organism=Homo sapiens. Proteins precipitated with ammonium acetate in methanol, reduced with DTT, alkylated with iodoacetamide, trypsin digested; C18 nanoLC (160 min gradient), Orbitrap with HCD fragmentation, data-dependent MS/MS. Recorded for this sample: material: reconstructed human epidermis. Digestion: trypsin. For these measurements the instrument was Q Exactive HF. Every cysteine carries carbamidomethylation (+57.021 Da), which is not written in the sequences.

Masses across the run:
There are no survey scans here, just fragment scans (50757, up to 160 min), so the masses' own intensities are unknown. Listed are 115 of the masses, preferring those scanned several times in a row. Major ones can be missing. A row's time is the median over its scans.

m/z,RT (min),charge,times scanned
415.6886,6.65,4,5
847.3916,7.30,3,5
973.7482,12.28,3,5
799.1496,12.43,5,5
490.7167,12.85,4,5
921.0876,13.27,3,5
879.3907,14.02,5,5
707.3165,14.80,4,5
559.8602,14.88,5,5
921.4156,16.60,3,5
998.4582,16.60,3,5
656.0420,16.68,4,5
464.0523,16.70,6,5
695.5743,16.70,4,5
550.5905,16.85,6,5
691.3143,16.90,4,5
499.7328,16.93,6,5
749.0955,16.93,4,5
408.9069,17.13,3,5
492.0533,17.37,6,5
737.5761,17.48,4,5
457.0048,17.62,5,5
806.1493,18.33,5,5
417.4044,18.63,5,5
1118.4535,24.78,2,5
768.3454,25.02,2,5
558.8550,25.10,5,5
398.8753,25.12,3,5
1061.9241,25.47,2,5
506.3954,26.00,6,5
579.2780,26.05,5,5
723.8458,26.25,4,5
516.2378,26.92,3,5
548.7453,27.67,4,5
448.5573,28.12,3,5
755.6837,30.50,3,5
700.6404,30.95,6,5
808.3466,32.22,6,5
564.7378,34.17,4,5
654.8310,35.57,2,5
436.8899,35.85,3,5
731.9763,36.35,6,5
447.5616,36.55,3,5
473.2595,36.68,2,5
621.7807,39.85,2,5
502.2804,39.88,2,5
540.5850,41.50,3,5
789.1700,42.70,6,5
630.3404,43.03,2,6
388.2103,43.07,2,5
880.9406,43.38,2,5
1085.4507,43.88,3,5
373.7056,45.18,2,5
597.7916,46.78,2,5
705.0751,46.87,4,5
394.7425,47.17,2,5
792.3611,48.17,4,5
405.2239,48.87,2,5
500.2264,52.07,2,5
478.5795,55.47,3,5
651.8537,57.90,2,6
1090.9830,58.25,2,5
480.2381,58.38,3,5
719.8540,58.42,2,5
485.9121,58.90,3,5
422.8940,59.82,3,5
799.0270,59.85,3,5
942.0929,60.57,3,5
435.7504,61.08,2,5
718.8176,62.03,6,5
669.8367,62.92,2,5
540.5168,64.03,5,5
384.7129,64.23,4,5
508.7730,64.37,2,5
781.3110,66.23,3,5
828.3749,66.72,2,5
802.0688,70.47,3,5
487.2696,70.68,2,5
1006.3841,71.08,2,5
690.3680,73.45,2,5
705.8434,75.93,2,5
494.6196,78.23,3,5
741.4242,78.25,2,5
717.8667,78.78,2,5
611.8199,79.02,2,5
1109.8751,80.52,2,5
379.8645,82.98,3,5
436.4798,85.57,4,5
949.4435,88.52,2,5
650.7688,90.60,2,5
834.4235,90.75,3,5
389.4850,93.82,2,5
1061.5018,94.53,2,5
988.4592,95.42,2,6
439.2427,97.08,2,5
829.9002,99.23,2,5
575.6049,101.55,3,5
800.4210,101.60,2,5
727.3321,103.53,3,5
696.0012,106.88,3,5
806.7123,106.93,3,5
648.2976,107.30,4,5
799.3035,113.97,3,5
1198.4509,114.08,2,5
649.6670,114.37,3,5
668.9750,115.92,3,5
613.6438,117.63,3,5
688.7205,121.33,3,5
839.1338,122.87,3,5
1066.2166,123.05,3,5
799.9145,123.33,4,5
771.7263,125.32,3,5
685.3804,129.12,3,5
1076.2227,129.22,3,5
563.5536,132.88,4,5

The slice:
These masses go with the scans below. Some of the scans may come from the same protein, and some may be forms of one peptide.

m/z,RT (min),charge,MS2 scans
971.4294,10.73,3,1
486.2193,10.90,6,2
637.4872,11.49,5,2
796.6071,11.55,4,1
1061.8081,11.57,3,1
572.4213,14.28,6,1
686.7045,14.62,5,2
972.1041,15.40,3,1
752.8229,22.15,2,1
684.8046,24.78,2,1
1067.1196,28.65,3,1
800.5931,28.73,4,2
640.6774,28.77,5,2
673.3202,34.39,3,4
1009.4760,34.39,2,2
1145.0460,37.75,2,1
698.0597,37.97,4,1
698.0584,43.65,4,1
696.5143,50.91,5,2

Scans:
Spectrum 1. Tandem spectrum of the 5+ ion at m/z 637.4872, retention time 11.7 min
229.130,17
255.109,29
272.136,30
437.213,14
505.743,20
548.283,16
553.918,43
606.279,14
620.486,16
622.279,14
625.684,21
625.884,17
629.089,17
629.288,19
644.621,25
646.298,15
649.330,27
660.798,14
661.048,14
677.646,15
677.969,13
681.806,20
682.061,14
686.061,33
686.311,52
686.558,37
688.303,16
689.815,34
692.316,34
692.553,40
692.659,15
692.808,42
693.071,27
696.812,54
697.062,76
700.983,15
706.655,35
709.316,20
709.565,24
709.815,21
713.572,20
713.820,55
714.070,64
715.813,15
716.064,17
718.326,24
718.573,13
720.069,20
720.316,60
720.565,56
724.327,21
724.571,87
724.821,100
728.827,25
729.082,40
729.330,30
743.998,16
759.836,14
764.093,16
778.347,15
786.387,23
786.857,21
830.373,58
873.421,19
Hits: {"GGRQGSHQEQ[Deamidated]SVDRSGHSGSHHSHTTSQGR at M+1": "outside chance, 25%", "GGRQ[Deamidated]GSHQEQSVDRSGHSGSHHSHTTSQGR at M+1": "outside chance, 20%", "GGRQGSHQ[Deamidated]EQSVDRSGHSGSHHSHTTSQGR at M+1": "outside chance, 20%", "GGRQGSHQEQSVDRSGHSGSHHSHTTSQGR at M+2": "outside chance, 20%"}
Protein: Filaggrin (FLG, P20930)
Peaks accounted for (first sequence): b_6^2+ (272.136), y_8^2+ (437.213), y_9^2+ (505.743), y_5 (548.283), y_16^3+ (553.918), y_29^5+ (625.884), y_12^2+ (646.298), y_6 (649.330), y_13^2+ (689.815), y_15-NH3^2+ (778.347), y_7 (786.387), y_15^2+ (786.857), y_16^2+ (830.373), y_8 (873.421)

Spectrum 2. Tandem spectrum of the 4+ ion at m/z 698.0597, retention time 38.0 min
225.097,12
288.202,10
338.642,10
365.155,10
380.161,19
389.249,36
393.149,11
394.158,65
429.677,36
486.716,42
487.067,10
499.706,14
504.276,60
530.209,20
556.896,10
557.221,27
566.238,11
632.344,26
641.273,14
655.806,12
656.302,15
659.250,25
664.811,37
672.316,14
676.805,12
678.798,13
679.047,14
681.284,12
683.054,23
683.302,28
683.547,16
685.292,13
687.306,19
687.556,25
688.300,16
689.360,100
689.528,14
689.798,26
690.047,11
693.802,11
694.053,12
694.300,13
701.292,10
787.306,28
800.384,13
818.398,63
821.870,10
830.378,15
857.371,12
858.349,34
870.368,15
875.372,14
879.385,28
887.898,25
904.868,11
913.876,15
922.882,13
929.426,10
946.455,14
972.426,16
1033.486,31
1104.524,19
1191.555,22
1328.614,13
Hits: {"QGSHYDQAQDSSR[Deamidated]HSASQEGQDTIR": "probable, 90%"}
Protein: Filaggrin (FLG, P20930)
Peaks accounted for: int(SH) (225.097), y_2 (288.202), y_3 (389.249), b_4-NH3 (393.149), y_4 (504.276), y_12-H2O^2+ (655.806), y_12-NH3^2+ (656.302), y_12^2+ (664.811), y_6 (689.360), precursor-NH3^4+ (693.802), precursor-NH3^4+ isotope (694.053), precursor-NH3^4+ 2nd isotope (694.300), y_7-H2O (800.384), y_7 (818.398), y_15-NH3^2+ (821.870), y_15^2+ (830.378), y_16-NH3^2+ (879.385), y_16^2+ (887.898), y_8-NH3 (929.426), y_8 (946.455), y_9 (1033.486), y_10 (1104.524), y_11 (1191.555), y_12 (1328.614)

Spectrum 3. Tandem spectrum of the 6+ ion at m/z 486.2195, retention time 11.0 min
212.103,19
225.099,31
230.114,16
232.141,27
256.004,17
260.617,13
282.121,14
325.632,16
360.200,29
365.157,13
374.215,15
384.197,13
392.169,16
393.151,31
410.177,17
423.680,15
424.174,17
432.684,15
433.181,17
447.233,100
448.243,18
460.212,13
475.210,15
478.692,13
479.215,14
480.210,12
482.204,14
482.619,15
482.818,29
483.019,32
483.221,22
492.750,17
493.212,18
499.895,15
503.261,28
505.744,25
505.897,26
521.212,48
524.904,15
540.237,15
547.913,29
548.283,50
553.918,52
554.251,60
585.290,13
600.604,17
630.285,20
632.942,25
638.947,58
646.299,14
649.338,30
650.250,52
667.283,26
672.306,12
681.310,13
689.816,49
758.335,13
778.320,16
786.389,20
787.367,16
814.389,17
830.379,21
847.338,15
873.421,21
Hits: {"QGSHQEQSVDRSGHSGSHHSHTTSQGR at M+1": "uncertain, 40%", "QGSHQEQSVDR[Deamidated]SGHSGSHHSHTTSQGR": "outside chance, 35%", "QGSHQEQ[Deamidated]SVDRSGHSGSHHSHTTSQGR": "outside chance, 5%"}
Protein: Filaggrin (FLG, P20930)
Peaks accounted for (first sequence): int(SH) (225.099), y_2 (232.141), b_5-H2O^2+ (260.617), int(GSH) (282.121), b_6-NH3^2+ (325.632), y_3 (360.200), b_4-H2O (392.169), b_4-NH3 (393.151), b_4 (410.177), b_8-H2O^2+ (432.684), b_8-NH3^2+ (433.181), y_4 (447.233), y_13^3+ (460.212), int(SHQE) (482.204), precursor-NH3^6+ (483.221), y_9^2+ (505.744), y_14^3+ (505.897), b_5-NH3 (521.212), y_15^3+ (524.904), y_5 (548.283), y_16^3+ (553.918), y_16^3+ isotope (554.251), y_12^2+ (646.299), b_6-NH3 (650.250), b_6 (667.283), y_13-NH3^2+ (681.310), y_13^2+ (689.816), b_7-NH3 (778.320), y_7 (786.389), y_16^2+ (830.379), y_8 (873.421)

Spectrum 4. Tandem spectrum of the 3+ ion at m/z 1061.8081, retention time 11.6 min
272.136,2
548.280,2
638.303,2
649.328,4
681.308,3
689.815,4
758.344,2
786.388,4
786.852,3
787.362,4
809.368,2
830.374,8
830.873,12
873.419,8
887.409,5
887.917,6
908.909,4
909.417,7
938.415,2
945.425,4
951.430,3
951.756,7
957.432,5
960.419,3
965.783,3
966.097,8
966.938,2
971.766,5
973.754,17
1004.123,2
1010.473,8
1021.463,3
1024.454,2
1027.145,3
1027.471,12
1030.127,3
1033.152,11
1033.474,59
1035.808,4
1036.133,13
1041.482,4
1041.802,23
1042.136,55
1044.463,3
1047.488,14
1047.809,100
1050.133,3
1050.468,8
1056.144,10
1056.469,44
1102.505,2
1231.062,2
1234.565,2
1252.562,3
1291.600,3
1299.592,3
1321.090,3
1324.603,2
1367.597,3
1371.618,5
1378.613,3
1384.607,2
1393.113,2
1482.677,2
Hits: {"GGRQ[Deamidated]GSHQEQSVDRSGHSGSHHSHTTSQGR at M+1": "favoured, 80%", "GGRQGSHQ[Deamidated]EQSVDRSGHSGSHHSHTTSQGR at M+1": "outside chance, 5%"}
Protein: Filaggrin (FLG, P20930)
Peaks accounted for (first sequence): y_5 (548.280), y_6 (649.328), b_7 (681.308), y_13^2+ (689.815), y_14^2+ (758.344), y_7 (786.388), y_15^2+ (786.852), b_8 (809.368), y_16^2+ (830.374), y_16^2+ isotope (830.873), y_8 (873.419), b_9 (938.415), y_18-NH3^2+ (957.432), y_9 (1010.473), y_20-NH3^2+ (1050.468), y_11 (1234.565), b_12 (1252.562), y_12 (1291.600), b_13 (1367.597), y_13 (1378.613)

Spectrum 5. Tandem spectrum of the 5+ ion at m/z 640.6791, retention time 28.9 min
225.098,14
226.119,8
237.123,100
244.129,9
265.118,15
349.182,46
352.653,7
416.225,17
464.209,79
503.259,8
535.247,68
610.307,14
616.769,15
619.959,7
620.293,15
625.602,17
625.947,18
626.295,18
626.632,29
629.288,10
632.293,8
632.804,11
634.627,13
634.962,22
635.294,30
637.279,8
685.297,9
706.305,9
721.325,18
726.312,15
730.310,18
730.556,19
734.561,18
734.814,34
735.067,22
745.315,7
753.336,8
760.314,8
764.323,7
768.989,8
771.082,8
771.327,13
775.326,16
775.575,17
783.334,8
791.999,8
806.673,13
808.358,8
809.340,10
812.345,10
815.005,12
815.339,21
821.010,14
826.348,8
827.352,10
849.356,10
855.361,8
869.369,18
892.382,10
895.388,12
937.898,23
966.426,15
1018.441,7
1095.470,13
Hits: {"TYDKEQSGDGSRHSGSHHHEASSWADSSR at M+1": "probable, 95%"}
Protein: Filaggrin (FLG, P20930)
Peaks accounted for: int(HS) (225.098), a_2 (237.123), int(DK) (244.129), b_2 (265.118), y_3 (349.182), y_6-NH3^2+ (352.653), y_4 (464.209), y_5 (535.247), y_11^2+ (616.769), y_17^3+ (625.602), b_5 (637.279), y_12^2+ (685.297), y_6 (721.325), y_13-NH3^2+ (745.315), y_7 (808.358), y_16^2+ (869.369), y_8 (895.388), y_17^2+ (937.898), y_9 (966.426), y_10 (1095.470)

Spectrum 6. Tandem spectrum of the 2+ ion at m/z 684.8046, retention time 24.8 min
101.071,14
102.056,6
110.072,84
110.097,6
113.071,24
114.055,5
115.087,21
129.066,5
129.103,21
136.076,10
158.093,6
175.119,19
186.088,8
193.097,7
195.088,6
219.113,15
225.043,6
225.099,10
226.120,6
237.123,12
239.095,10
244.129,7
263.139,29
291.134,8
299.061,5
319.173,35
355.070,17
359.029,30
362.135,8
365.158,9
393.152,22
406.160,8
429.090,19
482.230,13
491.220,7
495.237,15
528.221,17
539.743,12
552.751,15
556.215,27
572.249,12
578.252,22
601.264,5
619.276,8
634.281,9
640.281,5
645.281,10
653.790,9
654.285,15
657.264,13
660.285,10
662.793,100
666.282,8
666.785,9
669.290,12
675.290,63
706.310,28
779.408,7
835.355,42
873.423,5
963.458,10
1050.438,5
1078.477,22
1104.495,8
Hits: {"[Delta:H(2)C(2)]-TYDKEQSGDGSR": "outside chance, 35%"}
Protein: Filaggrin (FLG, P20930), if the peptide is right
Peaks accounted for: imm(Q) (101.071), imm(E) (102.056), imm(Y) (136.076), y_1-NH3 (158.093), y_1 (175.119), a_2 (263.139), b_2 (291.134), y_3 (319.173), b_3 (406.160), y_9^2+ (482.230), y_5 (491.220), y_10^2+ (539.743), y_6 (578.252), y_7 (706.310), y_8 (835.355), y_9 (963.458), b_9 (1050.438), y_10 (1078.477)

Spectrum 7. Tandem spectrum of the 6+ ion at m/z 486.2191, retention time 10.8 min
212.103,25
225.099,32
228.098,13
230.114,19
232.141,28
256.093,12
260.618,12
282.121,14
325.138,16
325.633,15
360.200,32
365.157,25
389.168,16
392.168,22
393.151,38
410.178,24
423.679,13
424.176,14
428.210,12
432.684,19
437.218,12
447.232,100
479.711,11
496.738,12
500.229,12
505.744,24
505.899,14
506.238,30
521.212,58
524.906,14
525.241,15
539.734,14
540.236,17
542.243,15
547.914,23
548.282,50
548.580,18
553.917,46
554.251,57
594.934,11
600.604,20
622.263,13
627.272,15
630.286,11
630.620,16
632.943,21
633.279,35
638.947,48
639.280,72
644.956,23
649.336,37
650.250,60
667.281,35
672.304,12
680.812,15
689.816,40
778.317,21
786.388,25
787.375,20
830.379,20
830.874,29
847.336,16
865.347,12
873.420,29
Hits: {"QGSHQEQSVDR[Deamidated]SGHSGSHHSHTTSQGR": "uncertain, 40%", "QGSHQEQSVDRSGHSGSHHSHTTSQGR at M+1": "outside chance, 25%", "QGSHQEQ[Deamidated]SVDRSGHSGSHHSHTTSQGR": "outside chance, 10%"}
Protein: Filaggrin (FLG, P20930), if the peptide is right
Peaks accounted for (first sequence): int(SH) (225.099), y_2 (232.141), b_3-NH3 (256.093), b_5-H2O^2+ (260.618), int(GSH) (282.121), b_6-H2O^2+ (325.138), b_6-NH3^2+ (325.633), y_3 (360.200), b_7-H2O^2+ (389.168), b_4-H2O (392.168), b_4-NH3 (393.151), b_4 (410.178), y_8-H2O^2+ (428.210), b_8-H2O^2+ (432.684), y_8^2+ (437.218), y_4 (447.232), y_9-H2O^2+ (496.738), y_9^2+ (505.744), y_14^3+ (505.899), b_5-NH3 (521.212), y_15^3+ (524.906), y_15^3+ isotope (525.241), b_10-H2O^2+ (539.734), b_10-H2O^2+ isotope (540.236), y_5 (548.282), y_16^3+ (553.917), y_16^3+ isotope (554.251), b_6-NH3 (650.250), b_6 (667.281), y_13-H2O^2+ (680.812), y_13^2+ (689.816), b_7-NH3 (778.317), y_7 (786.388), y_16^2+ (830.379), y_16^2+ isotope (830.874), b_8-NH3 (865.347), y_8 (873.420)

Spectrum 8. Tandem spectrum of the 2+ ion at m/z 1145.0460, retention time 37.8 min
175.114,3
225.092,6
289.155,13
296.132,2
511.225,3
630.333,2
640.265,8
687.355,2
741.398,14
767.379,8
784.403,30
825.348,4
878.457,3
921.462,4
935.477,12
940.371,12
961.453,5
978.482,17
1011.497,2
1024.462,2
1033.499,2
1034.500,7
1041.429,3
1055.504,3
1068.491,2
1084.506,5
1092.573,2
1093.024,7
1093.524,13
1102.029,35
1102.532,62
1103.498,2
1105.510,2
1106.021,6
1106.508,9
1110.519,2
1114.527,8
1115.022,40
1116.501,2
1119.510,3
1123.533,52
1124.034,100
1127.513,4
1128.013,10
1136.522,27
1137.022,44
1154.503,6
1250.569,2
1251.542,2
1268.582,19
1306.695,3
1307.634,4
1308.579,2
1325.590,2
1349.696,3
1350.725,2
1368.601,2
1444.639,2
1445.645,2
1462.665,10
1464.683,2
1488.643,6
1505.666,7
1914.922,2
Hits: {"HSASQEGQDTIRGHPGPSRGGR at M+2": "uncertain, 60%", "HSASQEGQ[Deamidated]DTIRGHPGPSRGGR at M+1": "outside chance, 25%"}
Protein: Filaggrin (FLG, P20930)
Peaks accounted for (first sequence): b_3 (296.132), b_5 (511.225), b_6 (640.265), b_8 (825.348), b_9 (940.371), b_11 (1154.503)

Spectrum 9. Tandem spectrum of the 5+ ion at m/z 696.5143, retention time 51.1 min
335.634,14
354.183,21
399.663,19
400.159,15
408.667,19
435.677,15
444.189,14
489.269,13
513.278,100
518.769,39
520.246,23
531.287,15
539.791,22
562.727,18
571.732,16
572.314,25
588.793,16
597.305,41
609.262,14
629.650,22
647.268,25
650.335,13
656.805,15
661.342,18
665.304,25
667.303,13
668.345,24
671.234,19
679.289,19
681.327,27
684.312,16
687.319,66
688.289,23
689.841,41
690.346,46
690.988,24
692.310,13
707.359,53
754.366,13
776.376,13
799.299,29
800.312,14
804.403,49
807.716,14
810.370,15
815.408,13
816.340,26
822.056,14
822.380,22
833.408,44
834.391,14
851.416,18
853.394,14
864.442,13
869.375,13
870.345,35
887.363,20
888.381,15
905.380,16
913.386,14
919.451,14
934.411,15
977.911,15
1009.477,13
Hits: {"QGSHYDQAQDSSRHSASQEGQ[Deamidated]DTIRGHPGPSR at M+1": "probable, 85%"}
Protein: Filaggrin (FLG, P20930)
Peaks accounted for: b_6-H2O^2+ (335.634), y_7^2+ (354.183), b_7-H2O^2+ (399.663), b_7-NH3^2+ (400.159), b_7^2+ (408.667), b_8-NH3^2+ (435.677), b_8^2+ (444.189), y_5 (513.278), y_6 (650.335), y_12^2+ (661.342), b_6-NH3 (671.234), y_13-NH3^2+ (681.327), y_13^2+ (689.841), y_13^2+ isotope (690.346), y_7 (707.359), y_14^2+ (754.366), b_7-NH3 (799.299), y_16-NH3^2+ (853.394), b_16-H2O^2+ (869.375), b_8-NH3 (870.345), b_8 (887.363), b_17-NH3^2+ (913.386), y_19^2+ (1009.477)

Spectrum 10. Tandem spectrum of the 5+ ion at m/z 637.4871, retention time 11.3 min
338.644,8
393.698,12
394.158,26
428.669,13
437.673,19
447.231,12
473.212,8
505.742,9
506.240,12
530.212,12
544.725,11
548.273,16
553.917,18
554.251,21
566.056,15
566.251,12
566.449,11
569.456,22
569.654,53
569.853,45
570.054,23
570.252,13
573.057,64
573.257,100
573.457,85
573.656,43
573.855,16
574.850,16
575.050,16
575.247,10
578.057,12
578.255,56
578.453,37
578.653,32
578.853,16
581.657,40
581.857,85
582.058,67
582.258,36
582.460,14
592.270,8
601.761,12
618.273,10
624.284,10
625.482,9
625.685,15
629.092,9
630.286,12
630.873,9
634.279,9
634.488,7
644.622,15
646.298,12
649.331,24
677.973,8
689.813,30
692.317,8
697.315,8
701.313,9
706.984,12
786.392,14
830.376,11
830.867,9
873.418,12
Hits: {"GGRQGSHQEQ[Deamidated]SVDRSGHSGSHHSHTTSQGR at M+1": "outside chance, 25%", "GGRQ[Deamidated]GSHQEQSVDRSGHSGSHHSHTTSQGR at M+1": "outside chance, 25%", "GGRQGSHQ[Deamidated]EQSVDRSGHSGSHHSHTTSQGR at M+1": "outside chance, 20%", "GGRQGSHQEQSVDRSGHSGSHHSHTTSQGR at M+2": "outside chance, 20%"}
Protein: Filaggrin (FLG, P20930)
Peaks accounted for (first sequence): y_7^2+ (393.698), y_4 (447.231), y_9^2+ (505.742), y_9^2+ isotope (506.240), y_5 (548.273), y_16^3+ (553.917), y_16^3+ isotope (554.251), b_12-NH3^2+ (618.273), y_12^2+ (646.298), y_6 (649.331), y_13^2+ (689.813), y_7 (786.392), y_16^2+ (830.376), y_8 (873.418)

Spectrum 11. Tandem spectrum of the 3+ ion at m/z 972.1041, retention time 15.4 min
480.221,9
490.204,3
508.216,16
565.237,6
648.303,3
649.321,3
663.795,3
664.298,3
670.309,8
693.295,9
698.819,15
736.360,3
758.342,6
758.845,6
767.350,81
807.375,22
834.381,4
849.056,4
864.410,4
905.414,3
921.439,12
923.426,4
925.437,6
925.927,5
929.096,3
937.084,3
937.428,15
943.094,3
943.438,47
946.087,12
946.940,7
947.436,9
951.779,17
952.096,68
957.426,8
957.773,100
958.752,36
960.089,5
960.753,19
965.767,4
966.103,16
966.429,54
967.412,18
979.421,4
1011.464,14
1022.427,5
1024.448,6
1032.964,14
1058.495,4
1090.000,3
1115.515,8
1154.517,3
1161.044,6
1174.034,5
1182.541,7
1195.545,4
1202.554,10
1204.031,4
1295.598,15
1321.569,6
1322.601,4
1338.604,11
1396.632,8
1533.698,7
Hits: {"QGSHQEQSVDRSGHSGSHHSHTTSQGR at M+3": "outside chance, 15%", "QGSHQEQSVDRSGHSGSHHSHTTSQ[Deamidated]GR at M+2": "outside chance, 15%"}
Protein: Filaggrin (FLG, P20930), if the peptide is right
Peaks accounted for (first sequence): b_12^2+ (670.309), b_13^2+ (698.819), b_14^2+ (767.350), y_18-NH3^2+ (957.426), b_13 (1396.632), b_14 (1533.698)

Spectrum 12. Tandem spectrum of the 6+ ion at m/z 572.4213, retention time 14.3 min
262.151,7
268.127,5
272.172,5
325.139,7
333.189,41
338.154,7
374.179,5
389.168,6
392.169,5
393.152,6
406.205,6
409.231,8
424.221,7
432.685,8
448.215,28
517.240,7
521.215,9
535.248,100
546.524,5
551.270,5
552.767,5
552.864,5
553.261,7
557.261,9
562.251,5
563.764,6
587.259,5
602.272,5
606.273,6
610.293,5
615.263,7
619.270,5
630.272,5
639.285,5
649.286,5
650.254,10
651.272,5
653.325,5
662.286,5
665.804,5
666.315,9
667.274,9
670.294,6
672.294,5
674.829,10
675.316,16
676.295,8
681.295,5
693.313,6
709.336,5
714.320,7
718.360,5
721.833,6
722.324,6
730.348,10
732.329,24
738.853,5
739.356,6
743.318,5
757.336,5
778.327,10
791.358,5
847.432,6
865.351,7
Hits: {"QGSHQEQSVDRSGHSGSHHSHTTSQ[Deamidated]GRSDASR at M+1": "outside chance, 20%", "QGSHQEQSVDRSGHSGSHHSHTTSQGRSDASR at M+2": "outside chance, 20%", "QGSHQEQ[Deamidated]SVDRSGHSGSHHSHTTSQGRSDASR at M+1": "outside chance, 10%", "QGSHQ[Deamidated]EQSVDRSGHSGSHHSHTTSQGRSDASR at M+1": "outside chance, 5%"}
Protein: Filaggrin (FLG, P20930), if the peptide is right
Peaks accounted for (first sequence): y_2 (262.151), y_5^2+ (268.127), b_6-H2O^2+ (325.139), y_3 (333.189), b_7-H2O^2+ (389.168), b_4-H2O (392.169), b_4-NH3 (393.152), b_8-H2O^2+ (432.685), y_4 (448.215), y_5-H2O (517.240), b_5-NH3 (521.215), y_5 (535.248), a_6 (639.285), b_6-NH3 (650.254), b_6 (667.274), b_8-NH3 (865.351)

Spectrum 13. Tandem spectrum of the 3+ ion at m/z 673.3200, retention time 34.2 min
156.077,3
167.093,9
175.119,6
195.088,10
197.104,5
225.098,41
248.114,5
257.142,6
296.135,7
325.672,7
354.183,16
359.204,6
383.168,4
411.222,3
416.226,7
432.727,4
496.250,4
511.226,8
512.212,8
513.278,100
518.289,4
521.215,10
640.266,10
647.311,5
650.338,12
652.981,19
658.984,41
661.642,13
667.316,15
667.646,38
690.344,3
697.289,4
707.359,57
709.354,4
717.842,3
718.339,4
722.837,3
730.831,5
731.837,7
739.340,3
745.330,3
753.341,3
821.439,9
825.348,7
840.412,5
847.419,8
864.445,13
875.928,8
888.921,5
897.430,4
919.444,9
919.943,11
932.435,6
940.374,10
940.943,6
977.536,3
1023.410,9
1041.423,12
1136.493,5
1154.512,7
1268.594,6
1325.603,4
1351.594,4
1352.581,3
Hits: {"HSASQEGQDTIR[Deamidated]GHPGPSR": "probable, 90%"}
Protein: Filaggrin (FLG, P20930)
Peaks accounted for: int(GH-CO) (167.093), y_1 (175.119), int(GH) (195.088), a_2 (197.104), b_2 (225.098), y_5^2+ (257.142), b_3 (296.135), y_6^2+ (325.672), y_7^2+ (354.183), y_3 (359.204), b_4 (383.168), y_4 (416.226), y_8^2+ (432.727), y_5-NH3 (496.250), b_5 (511.226), b_10-H2O^2+ (512.212), y_5 (513.278), b_10^2+ (521.215), b_6 (640.266), y_6 (650.338), precursor-H2O^3+ (667.316), precursor-NH3^3+ (667.646), b_7 (697.289), y_7 (707.359), b_14^2+ (753.341), b_8 (825.348), y_8-NH3 (847.419), y_8 (864.445), y_17-NH3^2+ (888.921), y_17^2+ (897.430), y_18-NH3^2+ (932.435), b_9 (940.374), y_18^2+ (940.943), y_9 (977.536), b_10-H2O (1023.410), b_10 (1041.423), b_11-H2O (1136.493), b_11 (1154.512), b_13-NH3 (1351.594)

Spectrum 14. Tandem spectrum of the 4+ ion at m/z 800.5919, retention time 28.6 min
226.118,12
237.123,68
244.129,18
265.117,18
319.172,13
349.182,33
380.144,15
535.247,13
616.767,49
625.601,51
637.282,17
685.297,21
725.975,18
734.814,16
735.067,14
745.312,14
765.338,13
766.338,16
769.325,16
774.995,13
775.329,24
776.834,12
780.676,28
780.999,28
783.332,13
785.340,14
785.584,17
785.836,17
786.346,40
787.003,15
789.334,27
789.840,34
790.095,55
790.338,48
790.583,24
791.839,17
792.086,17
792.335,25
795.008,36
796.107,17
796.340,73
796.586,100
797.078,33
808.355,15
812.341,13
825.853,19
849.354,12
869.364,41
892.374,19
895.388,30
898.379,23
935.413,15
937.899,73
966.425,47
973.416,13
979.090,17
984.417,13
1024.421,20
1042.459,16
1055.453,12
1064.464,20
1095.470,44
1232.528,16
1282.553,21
Hits: {"TYDKEQSGDGSR[Deamidated]HSGSHHHEASSWADSSR": "probable, 90%"}
Protein: Filaggrin (FLG, P20930)
Peaks accounted for: a_2 (237.123), int(DK) (244.129), b_2 (265.117), y_3 (349.182), b_3 (380.144), y_5 (535.247), y_11^2+ (616.767), y_17^3+ (625.601), b_5 (637.282), y_12^2+ (685.297), y_20^3+ (725.975), b_20^3+ (745.312), b_6 (765.338), b_14^2+ (775.329), y_22^3+ (783.332), precursor-NH3^4+ (796.340), precursor-NH3^4+ isotope (796.586), y_7 (808.355), y_23^3+ (812.341), y_15^2+ (825.853), y_16^2+ (869.364), b_8-NH3 (892.374), y_8 (895.388), y_17^2+ (937.899), y_9 (966.425), y_27^3+ (979.090), b_18^2+ (984.417), b_9 (1024.421), y_10 (1095.470), y_11 (1232.528)

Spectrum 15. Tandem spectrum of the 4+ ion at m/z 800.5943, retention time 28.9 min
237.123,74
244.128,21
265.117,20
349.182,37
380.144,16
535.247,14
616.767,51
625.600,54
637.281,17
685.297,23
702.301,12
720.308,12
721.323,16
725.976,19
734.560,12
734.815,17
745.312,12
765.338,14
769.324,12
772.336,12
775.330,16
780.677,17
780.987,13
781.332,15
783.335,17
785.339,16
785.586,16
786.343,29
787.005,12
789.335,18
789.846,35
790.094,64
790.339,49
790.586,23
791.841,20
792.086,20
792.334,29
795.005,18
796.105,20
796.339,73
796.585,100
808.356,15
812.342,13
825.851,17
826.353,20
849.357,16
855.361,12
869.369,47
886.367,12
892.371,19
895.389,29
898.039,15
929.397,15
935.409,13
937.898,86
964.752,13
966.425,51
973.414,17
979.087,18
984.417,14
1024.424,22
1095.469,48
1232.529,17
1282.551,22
Same precursor as scan 14 and at about the same time. The peaks in common include that scan's y_15^2+, y_16^2+, y_17^2+, y_17^3+, y_20^3+, y_22^3+, y_23^3+ and y_27^3+.
Hits: {"TYDKEQSGDGSR[Deamidated]HSGSHHHEASSWADSSR": "favoured, 80%", "TYDKEQSGDGSRHSGSHHHEASSWADSSR at M+1": "outside chance, 5%"}
Protein: Filaggrin (FLG, P20930)
Peaks accounted for (first sequence): a_2 (237.123), int(DK) (244.128), b_2 (265.117), y_3 (349.182), b_3 (380.144), y_5 (535.247), y_11^2+ (616.767), y_17^3+ (625.600), b_5 (637.281), y_12^2+ (685.297), b_19^3+ (702.301), y_6 (721.323), y_20^3+ (725.976), y_27^4+ (734.560), y_27^4+ isotope (734.815), b_20^3+ (745.312), b_6 (765.338), b_14^2+ (775.330), y_22^3+ (783.335), y_7-H2O (790.339), precursor-NH3^4+ (796.339), precursor-NH3^4+ isotope (796.585), y_7 (808.356), y_23^3+ (812.342), y_15^2+ (825.851), y_15^2+ isotope (826.353), y_16^2+ (869.369), b_8-NH3 (892.371), y_8 (895.389), y_25^3+ (898.039), y_17^2+ (937.898), y_9 (966.425), y_27^3+ (979.087), b_18^2+ (984.417), b_9 (1024.424), y_10 (1095.469), y_11 (1232.529)

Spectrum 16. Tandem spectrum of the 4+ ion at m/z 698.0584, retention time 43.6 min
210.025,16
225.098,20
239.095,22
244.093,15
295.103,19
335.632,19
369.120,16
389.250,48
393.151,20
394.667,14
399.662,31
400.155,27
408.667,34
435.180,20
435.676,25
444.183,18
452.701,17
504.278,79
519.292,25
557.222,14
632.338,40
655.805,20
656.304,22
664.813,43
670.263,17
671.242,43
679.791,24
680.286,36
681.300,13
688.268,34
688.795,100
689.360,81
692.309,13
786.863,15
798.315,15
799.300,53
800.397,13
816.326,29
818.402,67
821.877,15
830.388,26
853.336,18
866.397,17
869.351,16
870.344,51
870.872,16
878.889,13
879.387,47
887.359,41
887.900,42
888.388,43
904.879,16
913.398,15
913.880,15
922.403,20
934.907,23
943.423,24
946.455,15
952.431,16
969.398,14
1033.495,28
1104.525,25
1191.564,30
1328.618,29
The same precursor as scan 2, but 6 min later. Shared peaks include that scan's y_8, y_9, y_10, y_11, y_12, y_12^2+, y_15^2+ and y_16^2+.
Hits: {"QGSHYDQAQDSSR[Deamidated]HSASQEGQDTIR": "probable, 90%"}
Protein: Filaggrin (FLG, P20930)
Peaks accounted for: int(SH) (225.098), int(DQ) (244.093), b_6-H2O^2+ (335.632), y_3 (389.250), b_4-NH3 (393.151), b_7-H2O^2+ (399.662), b_7-NH3^2+ (400.155), b_7^2+ (408.667), b_8-H2O^2+ (435.180), b_8-NH3^2+ (435.676), b_8^2+ (444.183), y_4 (504.278), b_10-NH3^2+ (557.222), y_5 (632.338), y_12-H2O^2+ (655.805), y_12-NH3^2+ (656.304), y_12^2+ (664.813), b_6-H2O (670.263), b_6-NH3 (671.242), b_6 (688.268), y_6 (689.360), y_14^2+ (786.863), b_7-H2O (798.315), b_7-NH3 (799.300), y_7-H2O (800.397), b_7 (816.326), y_7 (818.402), y_15-NH3^2+ (821.877), y_15^2+ (830.388), b_8-H2O (869.351), b_8-NH3 (870.344), y_16-H2O^2+ (878.889), y_16-NH3^2+ (879.387), b_8 (887.359), y_16^2+ (887.900), b_17-NH3^2+ (913.880), y_17-NH3^2+ (943.423), y_8 (946.455), y_9 (1033.495), y_10 (1104.525), y_11 (1191.564), y_12 (1328.618)

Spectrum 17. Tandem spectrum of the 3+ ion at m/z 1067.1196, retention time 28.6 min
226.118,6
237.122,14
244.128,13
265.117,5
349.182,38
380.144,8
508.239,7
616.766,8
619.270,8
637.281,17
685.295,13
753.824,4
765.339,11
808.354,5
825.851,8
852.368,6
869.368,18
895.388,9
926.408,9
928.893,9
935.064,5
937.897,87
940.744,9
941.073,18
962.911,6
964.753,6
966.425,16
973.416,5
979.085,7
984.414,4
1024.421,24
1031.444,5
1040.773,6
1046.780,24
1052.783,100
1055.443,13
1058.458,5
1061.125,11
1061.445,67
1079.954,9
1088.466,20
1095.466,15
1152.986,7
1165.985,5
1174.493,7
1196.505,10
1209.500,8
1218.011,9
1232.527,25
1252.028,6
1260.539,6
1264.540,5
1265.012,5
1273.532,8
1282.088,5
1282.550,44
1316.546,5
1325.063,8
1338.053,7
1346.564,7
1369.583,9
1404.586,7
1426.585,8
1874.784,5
Same neutral mass as scan 14, in a different charge state and at about the same time. Shared peaks include that scan's y_10, y_11, y_11^2+, y_12^2+, y_15^2+, y_16^2+, y_17^2+ and y_27^3+.
Hits: {"TYDKEQSGDGSR[Deamidated]HSGSHHHEASSWADSSR": "probable, 90%"}
Protein: Filaggrin (FLG, P20930)
Peaks accounted for: a_2 (237.122), int(DK) (244.128), b_2 (265.117), y_3 (349.182), b_3 (380.144), b_4 (508.239), y_11^2+ (616.766), b_5-H2O (619.270), b_5 (637.281), y_12^2+ (685.295), y_13^2+ (753.824), b_6 (765.339), y_7 (808.354), y_15^2+ (825.851), b_7 (852.368), y_16^2+ (869.368), y_8 (895.388), y_17-H2O^2+ (928.893), y_17^2+ (937.897), y_26^3+ (940.744), y_26^3+ isotope (941.073), y_9 (966.425), y_27^3+ (979.085), b_18^2+ (984.414), b_9 (1024.421), precursor-NH3^3+ (1061.445), y_20-NH3^2+ (1079.954), y_20^2+ (1088.466), y_10 (1095.466), b_21^2+ (1152.986), y_22-NH3^2+ (1165.985), y_22^2+ (1174.493), b_22^2+ (1196.505), y_23-NH3^2+ (1209.500), y_23^2+ (1218.011), y_11 (1232.527), y_24-NH3^2+ (1273.532), y_25-NH3^2+ (1338.053), y_25^2+ (1346.564), y_12 (1369.583), y_17 (1874.784)

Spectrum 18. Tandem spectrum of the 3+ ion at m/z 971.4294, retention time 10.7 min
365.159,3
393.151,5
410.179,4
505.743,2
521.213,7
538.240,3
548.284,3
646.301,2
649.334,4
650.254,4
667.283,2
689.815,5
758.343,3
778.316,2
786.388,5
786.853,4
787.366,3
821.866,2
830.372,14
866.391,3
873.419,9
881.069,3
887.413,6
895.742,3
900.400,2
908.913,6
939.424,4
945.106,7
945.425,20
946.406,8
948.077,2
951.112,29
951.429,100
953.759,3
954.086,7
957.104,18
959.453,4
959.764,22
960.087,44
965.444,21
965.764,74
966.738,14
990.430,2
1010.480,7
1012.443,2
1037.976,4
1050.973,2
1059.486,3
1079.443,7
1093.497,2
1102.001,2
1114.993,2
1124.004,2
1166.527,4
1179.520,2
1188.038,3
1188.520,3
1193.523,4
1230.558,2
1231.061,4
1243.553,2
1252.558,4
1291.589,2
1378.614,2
Hits: {"QGSHQEQSVDR[Deamidated]SGHSGSHHSHTTSQGR": "probable, 90%"}
Protein: Filaggrin (FLG, P20930)
Peaks accounted for: b_4-NH3 (393.151), b_4 (410.179), y_9^2+ (505.743), b_5-NH3 (521.213), b_5 (538.240), y_5 (548.284), y_12^2+ (646.301), y_6 (649.334), b_6-NH3 (650.254), b_6 (667.283), y_13^2+ (689.815), y_14^2+ (758.343), b_7-NH3 (778.316), y_7 (786.388), y_15^2+ (786.853), y_16-NH3^2+ (821.866), y_16^2+ (830.372), y_8 (873.419), y_17-NH3^2+ (900.400), y_17^2+ (908.913), precursor-H2O^3+ (965.444), precursor-NH3^3+ (965.764), y_9 (1010.480), y_20-NH3^2+ (1050.973), y_20^2+ (1059.486), b_10-NH3 (1079.443), y_21-NH3^2+ (1114.993), y_22-NH3^2+ (1179.520), y_22^2+ (1188.038), y_23-NH3^2+ (1243.553), y_12 (1291.589), y_13 (1378.614)

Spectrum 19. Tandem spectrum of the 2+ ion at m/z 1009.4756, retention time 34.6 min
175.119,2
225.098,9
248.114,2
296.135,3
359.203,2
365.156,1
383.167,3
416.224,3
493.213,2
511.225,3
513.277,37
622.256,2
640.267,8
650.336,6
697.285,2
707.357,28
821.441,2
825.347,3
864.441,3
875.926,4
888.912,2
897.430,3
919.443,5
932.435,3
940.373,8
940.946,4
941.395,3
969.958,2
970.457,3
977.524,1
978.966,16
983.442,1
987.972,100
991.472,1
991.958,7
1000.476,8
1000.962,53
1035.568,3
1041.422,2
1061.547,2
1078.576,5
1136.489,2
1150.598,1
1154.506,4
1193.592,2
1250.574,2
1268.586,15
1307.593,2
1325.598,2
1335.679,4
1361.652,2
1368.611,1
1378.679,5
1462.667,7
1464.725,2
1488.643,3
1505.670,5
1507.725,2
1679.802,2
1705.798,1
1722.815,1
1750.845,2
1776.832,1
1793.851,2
Same neutral mass as scan 13, in a different charge state and at about the same time. Recurring here: scan 13's y_4, y_5, y_6, y_7, y_8, y_9, y_17^2+ and y_18^2+.
Hits: {"HSASQEGQDTIR[Deamidated]GHPGPSR": "probable, 90%"}
Protein: Filaggrin (FLG, P20930)
Peaks accounted for: y_1 (175.119), b_2 (225.098), b_3 (296.135), y_3 (359.203), b_4-H2O (365.156), b_4 (383.167), y_4 (416.224), b_5-H2O (493.213), b_5 (511.225), y_5 (513.277), b_6-H2O (622.256), b_6 (640.267), y_6 (650.336), b_7 (697.285), y_7 (707.357), b_8 (825.347), y_8 (864.441), y_17-NH3^2+ (888.912), y_17^2+ (897.430), y_18-NH3^2+ (932.435), b_9 (940.373), y_18^2+ (940.946), y_9 (977.524), precursor-H2O^2+ (1000.476), precursor-NH3^2+ (1000.962), b_10 (1041.422), y_10-NH3 (1061.547), y_10 (1078.576), b_11-H2O (1136.489), b_11 (1154.506), y_11 (1193.592), y_13-NH3 (1361.652), b_13 (1368.611), y_13 (1378.679), b_14-NH3 (1488.643), b_14 (1505.670), y_14 (1507.725), y_16-NH3 (1705.798), y_16 (1722.815), y_17-NH3 (1776.832), y_17 (1793.851)

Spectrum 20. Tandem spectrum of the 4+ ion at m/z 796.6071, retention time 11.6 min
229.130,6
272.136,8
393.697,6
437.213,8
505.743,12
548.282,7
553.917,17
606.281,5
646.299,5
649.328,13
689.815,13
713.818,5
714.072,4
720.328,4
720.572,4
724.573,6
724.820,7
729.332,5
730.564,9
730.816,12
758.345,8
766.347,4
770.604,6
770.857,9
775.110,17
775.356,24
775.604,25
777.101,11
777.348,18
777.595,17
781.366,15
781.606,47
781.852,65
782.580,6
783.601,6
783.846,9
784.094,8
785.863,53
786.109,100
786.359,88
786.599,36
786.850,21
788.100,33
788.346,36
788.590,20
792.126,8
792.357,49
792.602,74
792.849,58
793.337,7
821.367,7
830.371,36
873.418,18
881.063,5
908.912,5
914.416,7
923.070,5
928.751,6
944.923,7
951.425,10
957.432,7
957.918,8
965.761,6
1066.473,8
Hits: {"GGRQGSHQEQ[Deamidated]SVDRSGHSGSHHSHTTSQGR at M+1": "outside chance, 35%", "GGRQGSHQ[Deamidated]EQSVDRSGHSGSHHSHTTSQGR at M+1": "outside chance, 25%", "GGRQ[Deamidated]GSHQEQSVDRSGHSGSHHSHTTSQGR at M+1": "outside chance, 25%", "GGRQGSHQEQSVDRSGHSGSHHSHTTSQGR at M+2": "outside chance, 5%"}
Protein: Filaggrin (FLG, P20930)
Peaks accounted for (first sequence): b_6^2+ (272.136), y_7^2+ (393.697), y_8^2+ (437.213), y_9^2+ (505.743), y_5 (548.282), y_16^3+ (553.917), y_12^2+ (646.299), y_6 (649.328), y_13^2+ (689.815), y_14^2+ (758.345), y_15^2+ (786.850), y_22^3+ (792.357), y_16-H2O^2+ (821.367), y_16^2+ (830.371), y_8 (873.418), y_26^3+ (928.751), y_18-NH3^2+ (957.432), b_10 (1066.473)

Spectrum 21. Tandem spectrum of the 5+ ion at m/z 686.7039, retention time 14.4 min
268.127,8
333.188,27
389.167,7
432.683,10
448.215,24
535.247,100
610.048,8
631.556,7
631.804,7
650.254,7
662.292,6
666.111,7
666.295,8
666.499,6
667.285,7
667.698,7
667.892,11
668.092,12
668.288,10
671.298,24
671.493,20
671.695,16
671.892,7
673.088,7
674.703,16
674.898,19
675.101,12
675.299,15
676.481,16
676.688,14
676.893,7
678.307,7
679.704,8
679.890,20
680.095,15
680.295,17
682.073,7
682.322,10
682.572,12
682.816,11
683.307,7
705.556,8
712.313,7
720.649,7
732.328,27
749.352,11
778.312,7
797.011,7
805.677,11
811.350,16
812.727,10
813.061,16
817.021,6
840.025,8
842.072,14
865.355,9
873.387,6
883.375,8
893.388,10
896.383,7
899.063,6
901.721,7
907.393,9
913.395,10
Hits: {"Q[Deamidated]GSHQEQSVDRSGHSGSHHSHTTSQGRSDASR at M+1": "outside chance, 20%", "QGSHQEQ[Deamidated]SVDRSGHSGSHHSHTTSQGRSDASR at M+1": "outside chance, 15%", "QGSHQEQSVDRSGHSGSHHSHTTSQ[Deamidated]GRSDASR at M+1": "outside chance, 10%", "QGSHQEQSVDRSGHSGSHHSHTTSQGRSDASR at M+2": "outside chance, 10%"}
Protein: Filaggrin (FLG, P20930), if the peptide is right
Peaks accounted for (first sequence): y_5^2+ (268.127), y_3 (333.188), y_4 (448.215), y_5 (535.247), b_6-H2O (650.254), b_7-H2O (778.312), b_15^2+ (811.350), b_17^2+ (883.375), b_26^3+ (913.395)

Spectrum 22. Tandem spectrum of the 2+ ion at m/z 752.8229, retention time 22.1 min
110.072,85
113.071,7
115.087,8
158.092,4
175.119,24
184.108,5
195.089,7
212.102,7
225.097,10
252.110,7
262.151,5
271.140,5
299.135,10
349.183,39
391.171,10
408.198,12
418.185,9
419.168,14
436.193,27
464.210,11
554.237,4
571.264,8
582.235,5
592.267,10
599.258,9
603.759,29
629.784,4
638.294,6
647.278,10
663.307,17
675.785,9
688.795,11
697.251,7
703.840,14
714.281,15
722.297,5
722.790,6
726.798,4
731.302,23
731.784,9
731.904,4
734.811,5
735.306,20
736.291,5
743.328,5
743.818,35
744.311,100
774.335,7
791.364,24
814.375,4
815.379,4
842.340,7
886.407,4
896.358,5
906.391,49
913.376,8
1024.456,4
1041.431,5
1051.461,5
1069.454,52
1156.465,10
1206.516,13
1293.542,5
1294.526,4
Hits: {"[Delta:H(2)C(2)]-QGSHYDQAQDSSR": "favoured, 70%"}
Protein: Filaggrin (FLG, P20930), if the peptide is right
Peaks accounted for: imm(H) (110.072), y_1-NH3 (158.092), y_1 (175.119), a_2 (184.108), b_2 (212.102), int(SH) (225.097), y_2 (262.151), a_3 (271.140), b_3 (299.135), y_3 (349.183), a_4 (408.198), b_4-H2O (418.185), b_4-NH3 (419.168), b_4 (436.193), y_4 (464.210), a_5 (571.264), b_5-NH3 (582.235), y_5 (592.267), b_5 (599.258), y_10^2+ (603.759), y_11^2+ (647.278), y_6 (663.307), y_12^2+ (675.785), b_6-NH3 (697.251), b_6 (714.281), precursor-H2O^2+ (743.818), precursor-NH3^2+ (744.311), y_7-NH3 (774.335), y_7 (791.364), b_7 (842.340), b_8-NH3 (896.358), y_8 (906.391), b_8 (913.376), b_9 (1041.431), y_9 (1069.454), b_10 (1156.465), y_10 (1206.516), y_11 (1293.542)

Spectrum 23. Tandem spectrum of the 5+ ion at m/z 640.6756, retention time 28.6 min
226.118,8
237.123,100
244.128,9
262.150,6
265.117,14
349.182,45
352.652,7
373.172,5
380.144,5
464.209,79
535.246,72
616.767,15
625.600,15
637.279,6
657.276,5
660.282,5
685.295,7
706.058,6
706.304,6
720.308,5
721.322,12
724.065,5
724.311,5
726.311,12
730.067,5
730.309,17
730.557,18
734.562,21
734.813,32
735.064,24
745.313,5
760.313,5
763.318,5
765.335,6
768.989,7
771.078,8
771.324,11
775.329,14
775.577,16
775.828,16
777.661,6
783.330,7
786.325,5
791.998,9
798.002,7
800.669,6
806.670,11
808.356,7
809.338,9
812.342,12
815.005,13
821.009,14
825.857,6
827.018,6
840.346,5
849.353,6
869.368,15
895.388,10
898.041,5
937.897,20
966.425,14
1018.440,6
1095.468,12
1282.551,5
The same neutral mass as scan 14, in a different charge state and at about the same time. Recurring here: scan 14's y_11^2+, y_12^2+, y_15^2+, y_16^2+, y_17^2+, y_17^3+, y_22^3+ and y_23^3+.
Hits: {"TYDKEQSGDGSR[Deamidated]HSGSHHHEASSWADSSR": "favoured, 80%"}
Protein: Filaggrin (FLG, P20930), if the peptide is right
Peaks accounted for: a_2 (237.123), int(DK) (244.128), y_2 (262.150), b_2 (265.117), y_3 (349.182), y_6-NH3^2+ (352.652), int(DKE) (373.172), b_3 (380.144), y_4 (464.209), y_5 (535.246), y_11^2+ (616.767), y_17^3+ (625.600), b_5 (637.279), y_12^2+ (685.295), y_6 (721.322), b_20^3+ (745.313), b_6 (765.335), b_21^3+ (768.989), b_14^2+ (775.329), b_14^2+ isotope (775.828), y_22^3+ (783.330), b_22^3+ (798.002), y_7 (808.356), y_23^3+ (812.342), y_15^2+ (825.857), b_23^3+ (827.018), y_16^2+ (869.368), y_8 (895.388), y_25^3+ (898.041), y_17^2+ (937.897), y_9 (966.425), y_10 (1095.468)

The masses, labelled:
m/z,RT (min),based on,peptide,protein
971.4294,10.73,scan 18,QGSHQEQSVDR[Deamidated]SGHSGSHHSHTTSQGR,FLG
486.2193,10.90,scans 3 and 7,QGSHQEQSVDR[Deamidated]SGHSGSHHSHTTSQGR (only a guess),"FLG, if the peptide is right"
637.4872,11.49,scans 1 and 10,GGRQGSHQEQ[Deamidated]SVDRSGHSGSHHSHTTSQGR at M+1 (uncertain),FLG
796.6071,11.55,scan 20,GGRQGSHQEQ[Deamidated]SVDRSGHSGSHHSHTTSQGR at M+1 (uncertain),FLG
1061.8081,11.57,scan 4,GGRQ[Deamidated]GSHQEQSVDRSGHSGSHHSHTTSQGR at M+1 (uncertain),FLG
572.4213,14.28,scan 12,QGSHQEQSVDRSGHSGSHHSHTTSQ[Deamidated]GRSDASR at M+1 (only a guess),"FLG, if the peptide is right"
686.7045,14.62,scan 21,Q[Deamidated]GSHQEQSVDRSGHSGSHHSHTTSQGRSDASR at M+1 (only a guess),"FLG, if the peptide is right"
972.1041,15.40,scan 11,QGSHQEQSVDRSGHSGSHHSHTTSQGR at M+3 (only a guess),"FLG, if the peptide is right"
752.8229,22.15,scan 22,[Delta:H(2)C(2)]-QGSHYDQAQDSSR (uncertain),"FLG, if the peptide is right"
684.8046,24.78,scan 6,[Delta:H(2)C(2)]-TYDKEQSGDGSR (only a guess),"FLG, if the peptide is right"
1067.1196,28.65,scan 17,TYDKEQSGDGSR[Deamidated]HSGSHHHEASSWADSSR,FLG
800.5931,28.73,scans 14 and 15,TYDKEQSGDGSR[Deamidated]HSGSHHHEASSWADSSR,FLG
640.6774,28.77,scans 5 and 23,TYDKEQSGDGSRHSGSHHHEASSWADSSR at M+1,FLG
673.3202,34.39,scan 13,HSASQEGQDTIR[Deamidated]GHPGPSR,FLG
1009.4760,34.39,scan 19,HSASQEGQDTIR[Deamidated]GHPGPSR,FLG
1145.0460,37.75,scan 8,HSASQEGQDTIRGHPGPSRGGR at M+2 (uncertain),FLG
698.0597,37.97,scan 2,QGSHYDQAQDSSR[Deamidated]HSASQEGQDTIR,FLG
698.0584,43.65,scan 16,QGSHYDQAQDSSR[Deamidated]HSASQEGQDTIR,FLG
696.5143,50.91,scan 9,QGSHYDQAQDSSRHSASQEGQ[Deamidated]DTIRGHPGPSR at M+1,FLG

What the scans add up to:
- Scans 1, 2, 3, 4, 5, 8, 9, 10, 13, 14, 15, 16, 17, 18, 19 and 20: 7 peptides of Filaggrin (FLG, P20930). These scans cover residues 2115-2176 and 2193-2221 of its 4061 residues. Scans 6, 7, 11, 12, 21, 22 and 23 may belong here too.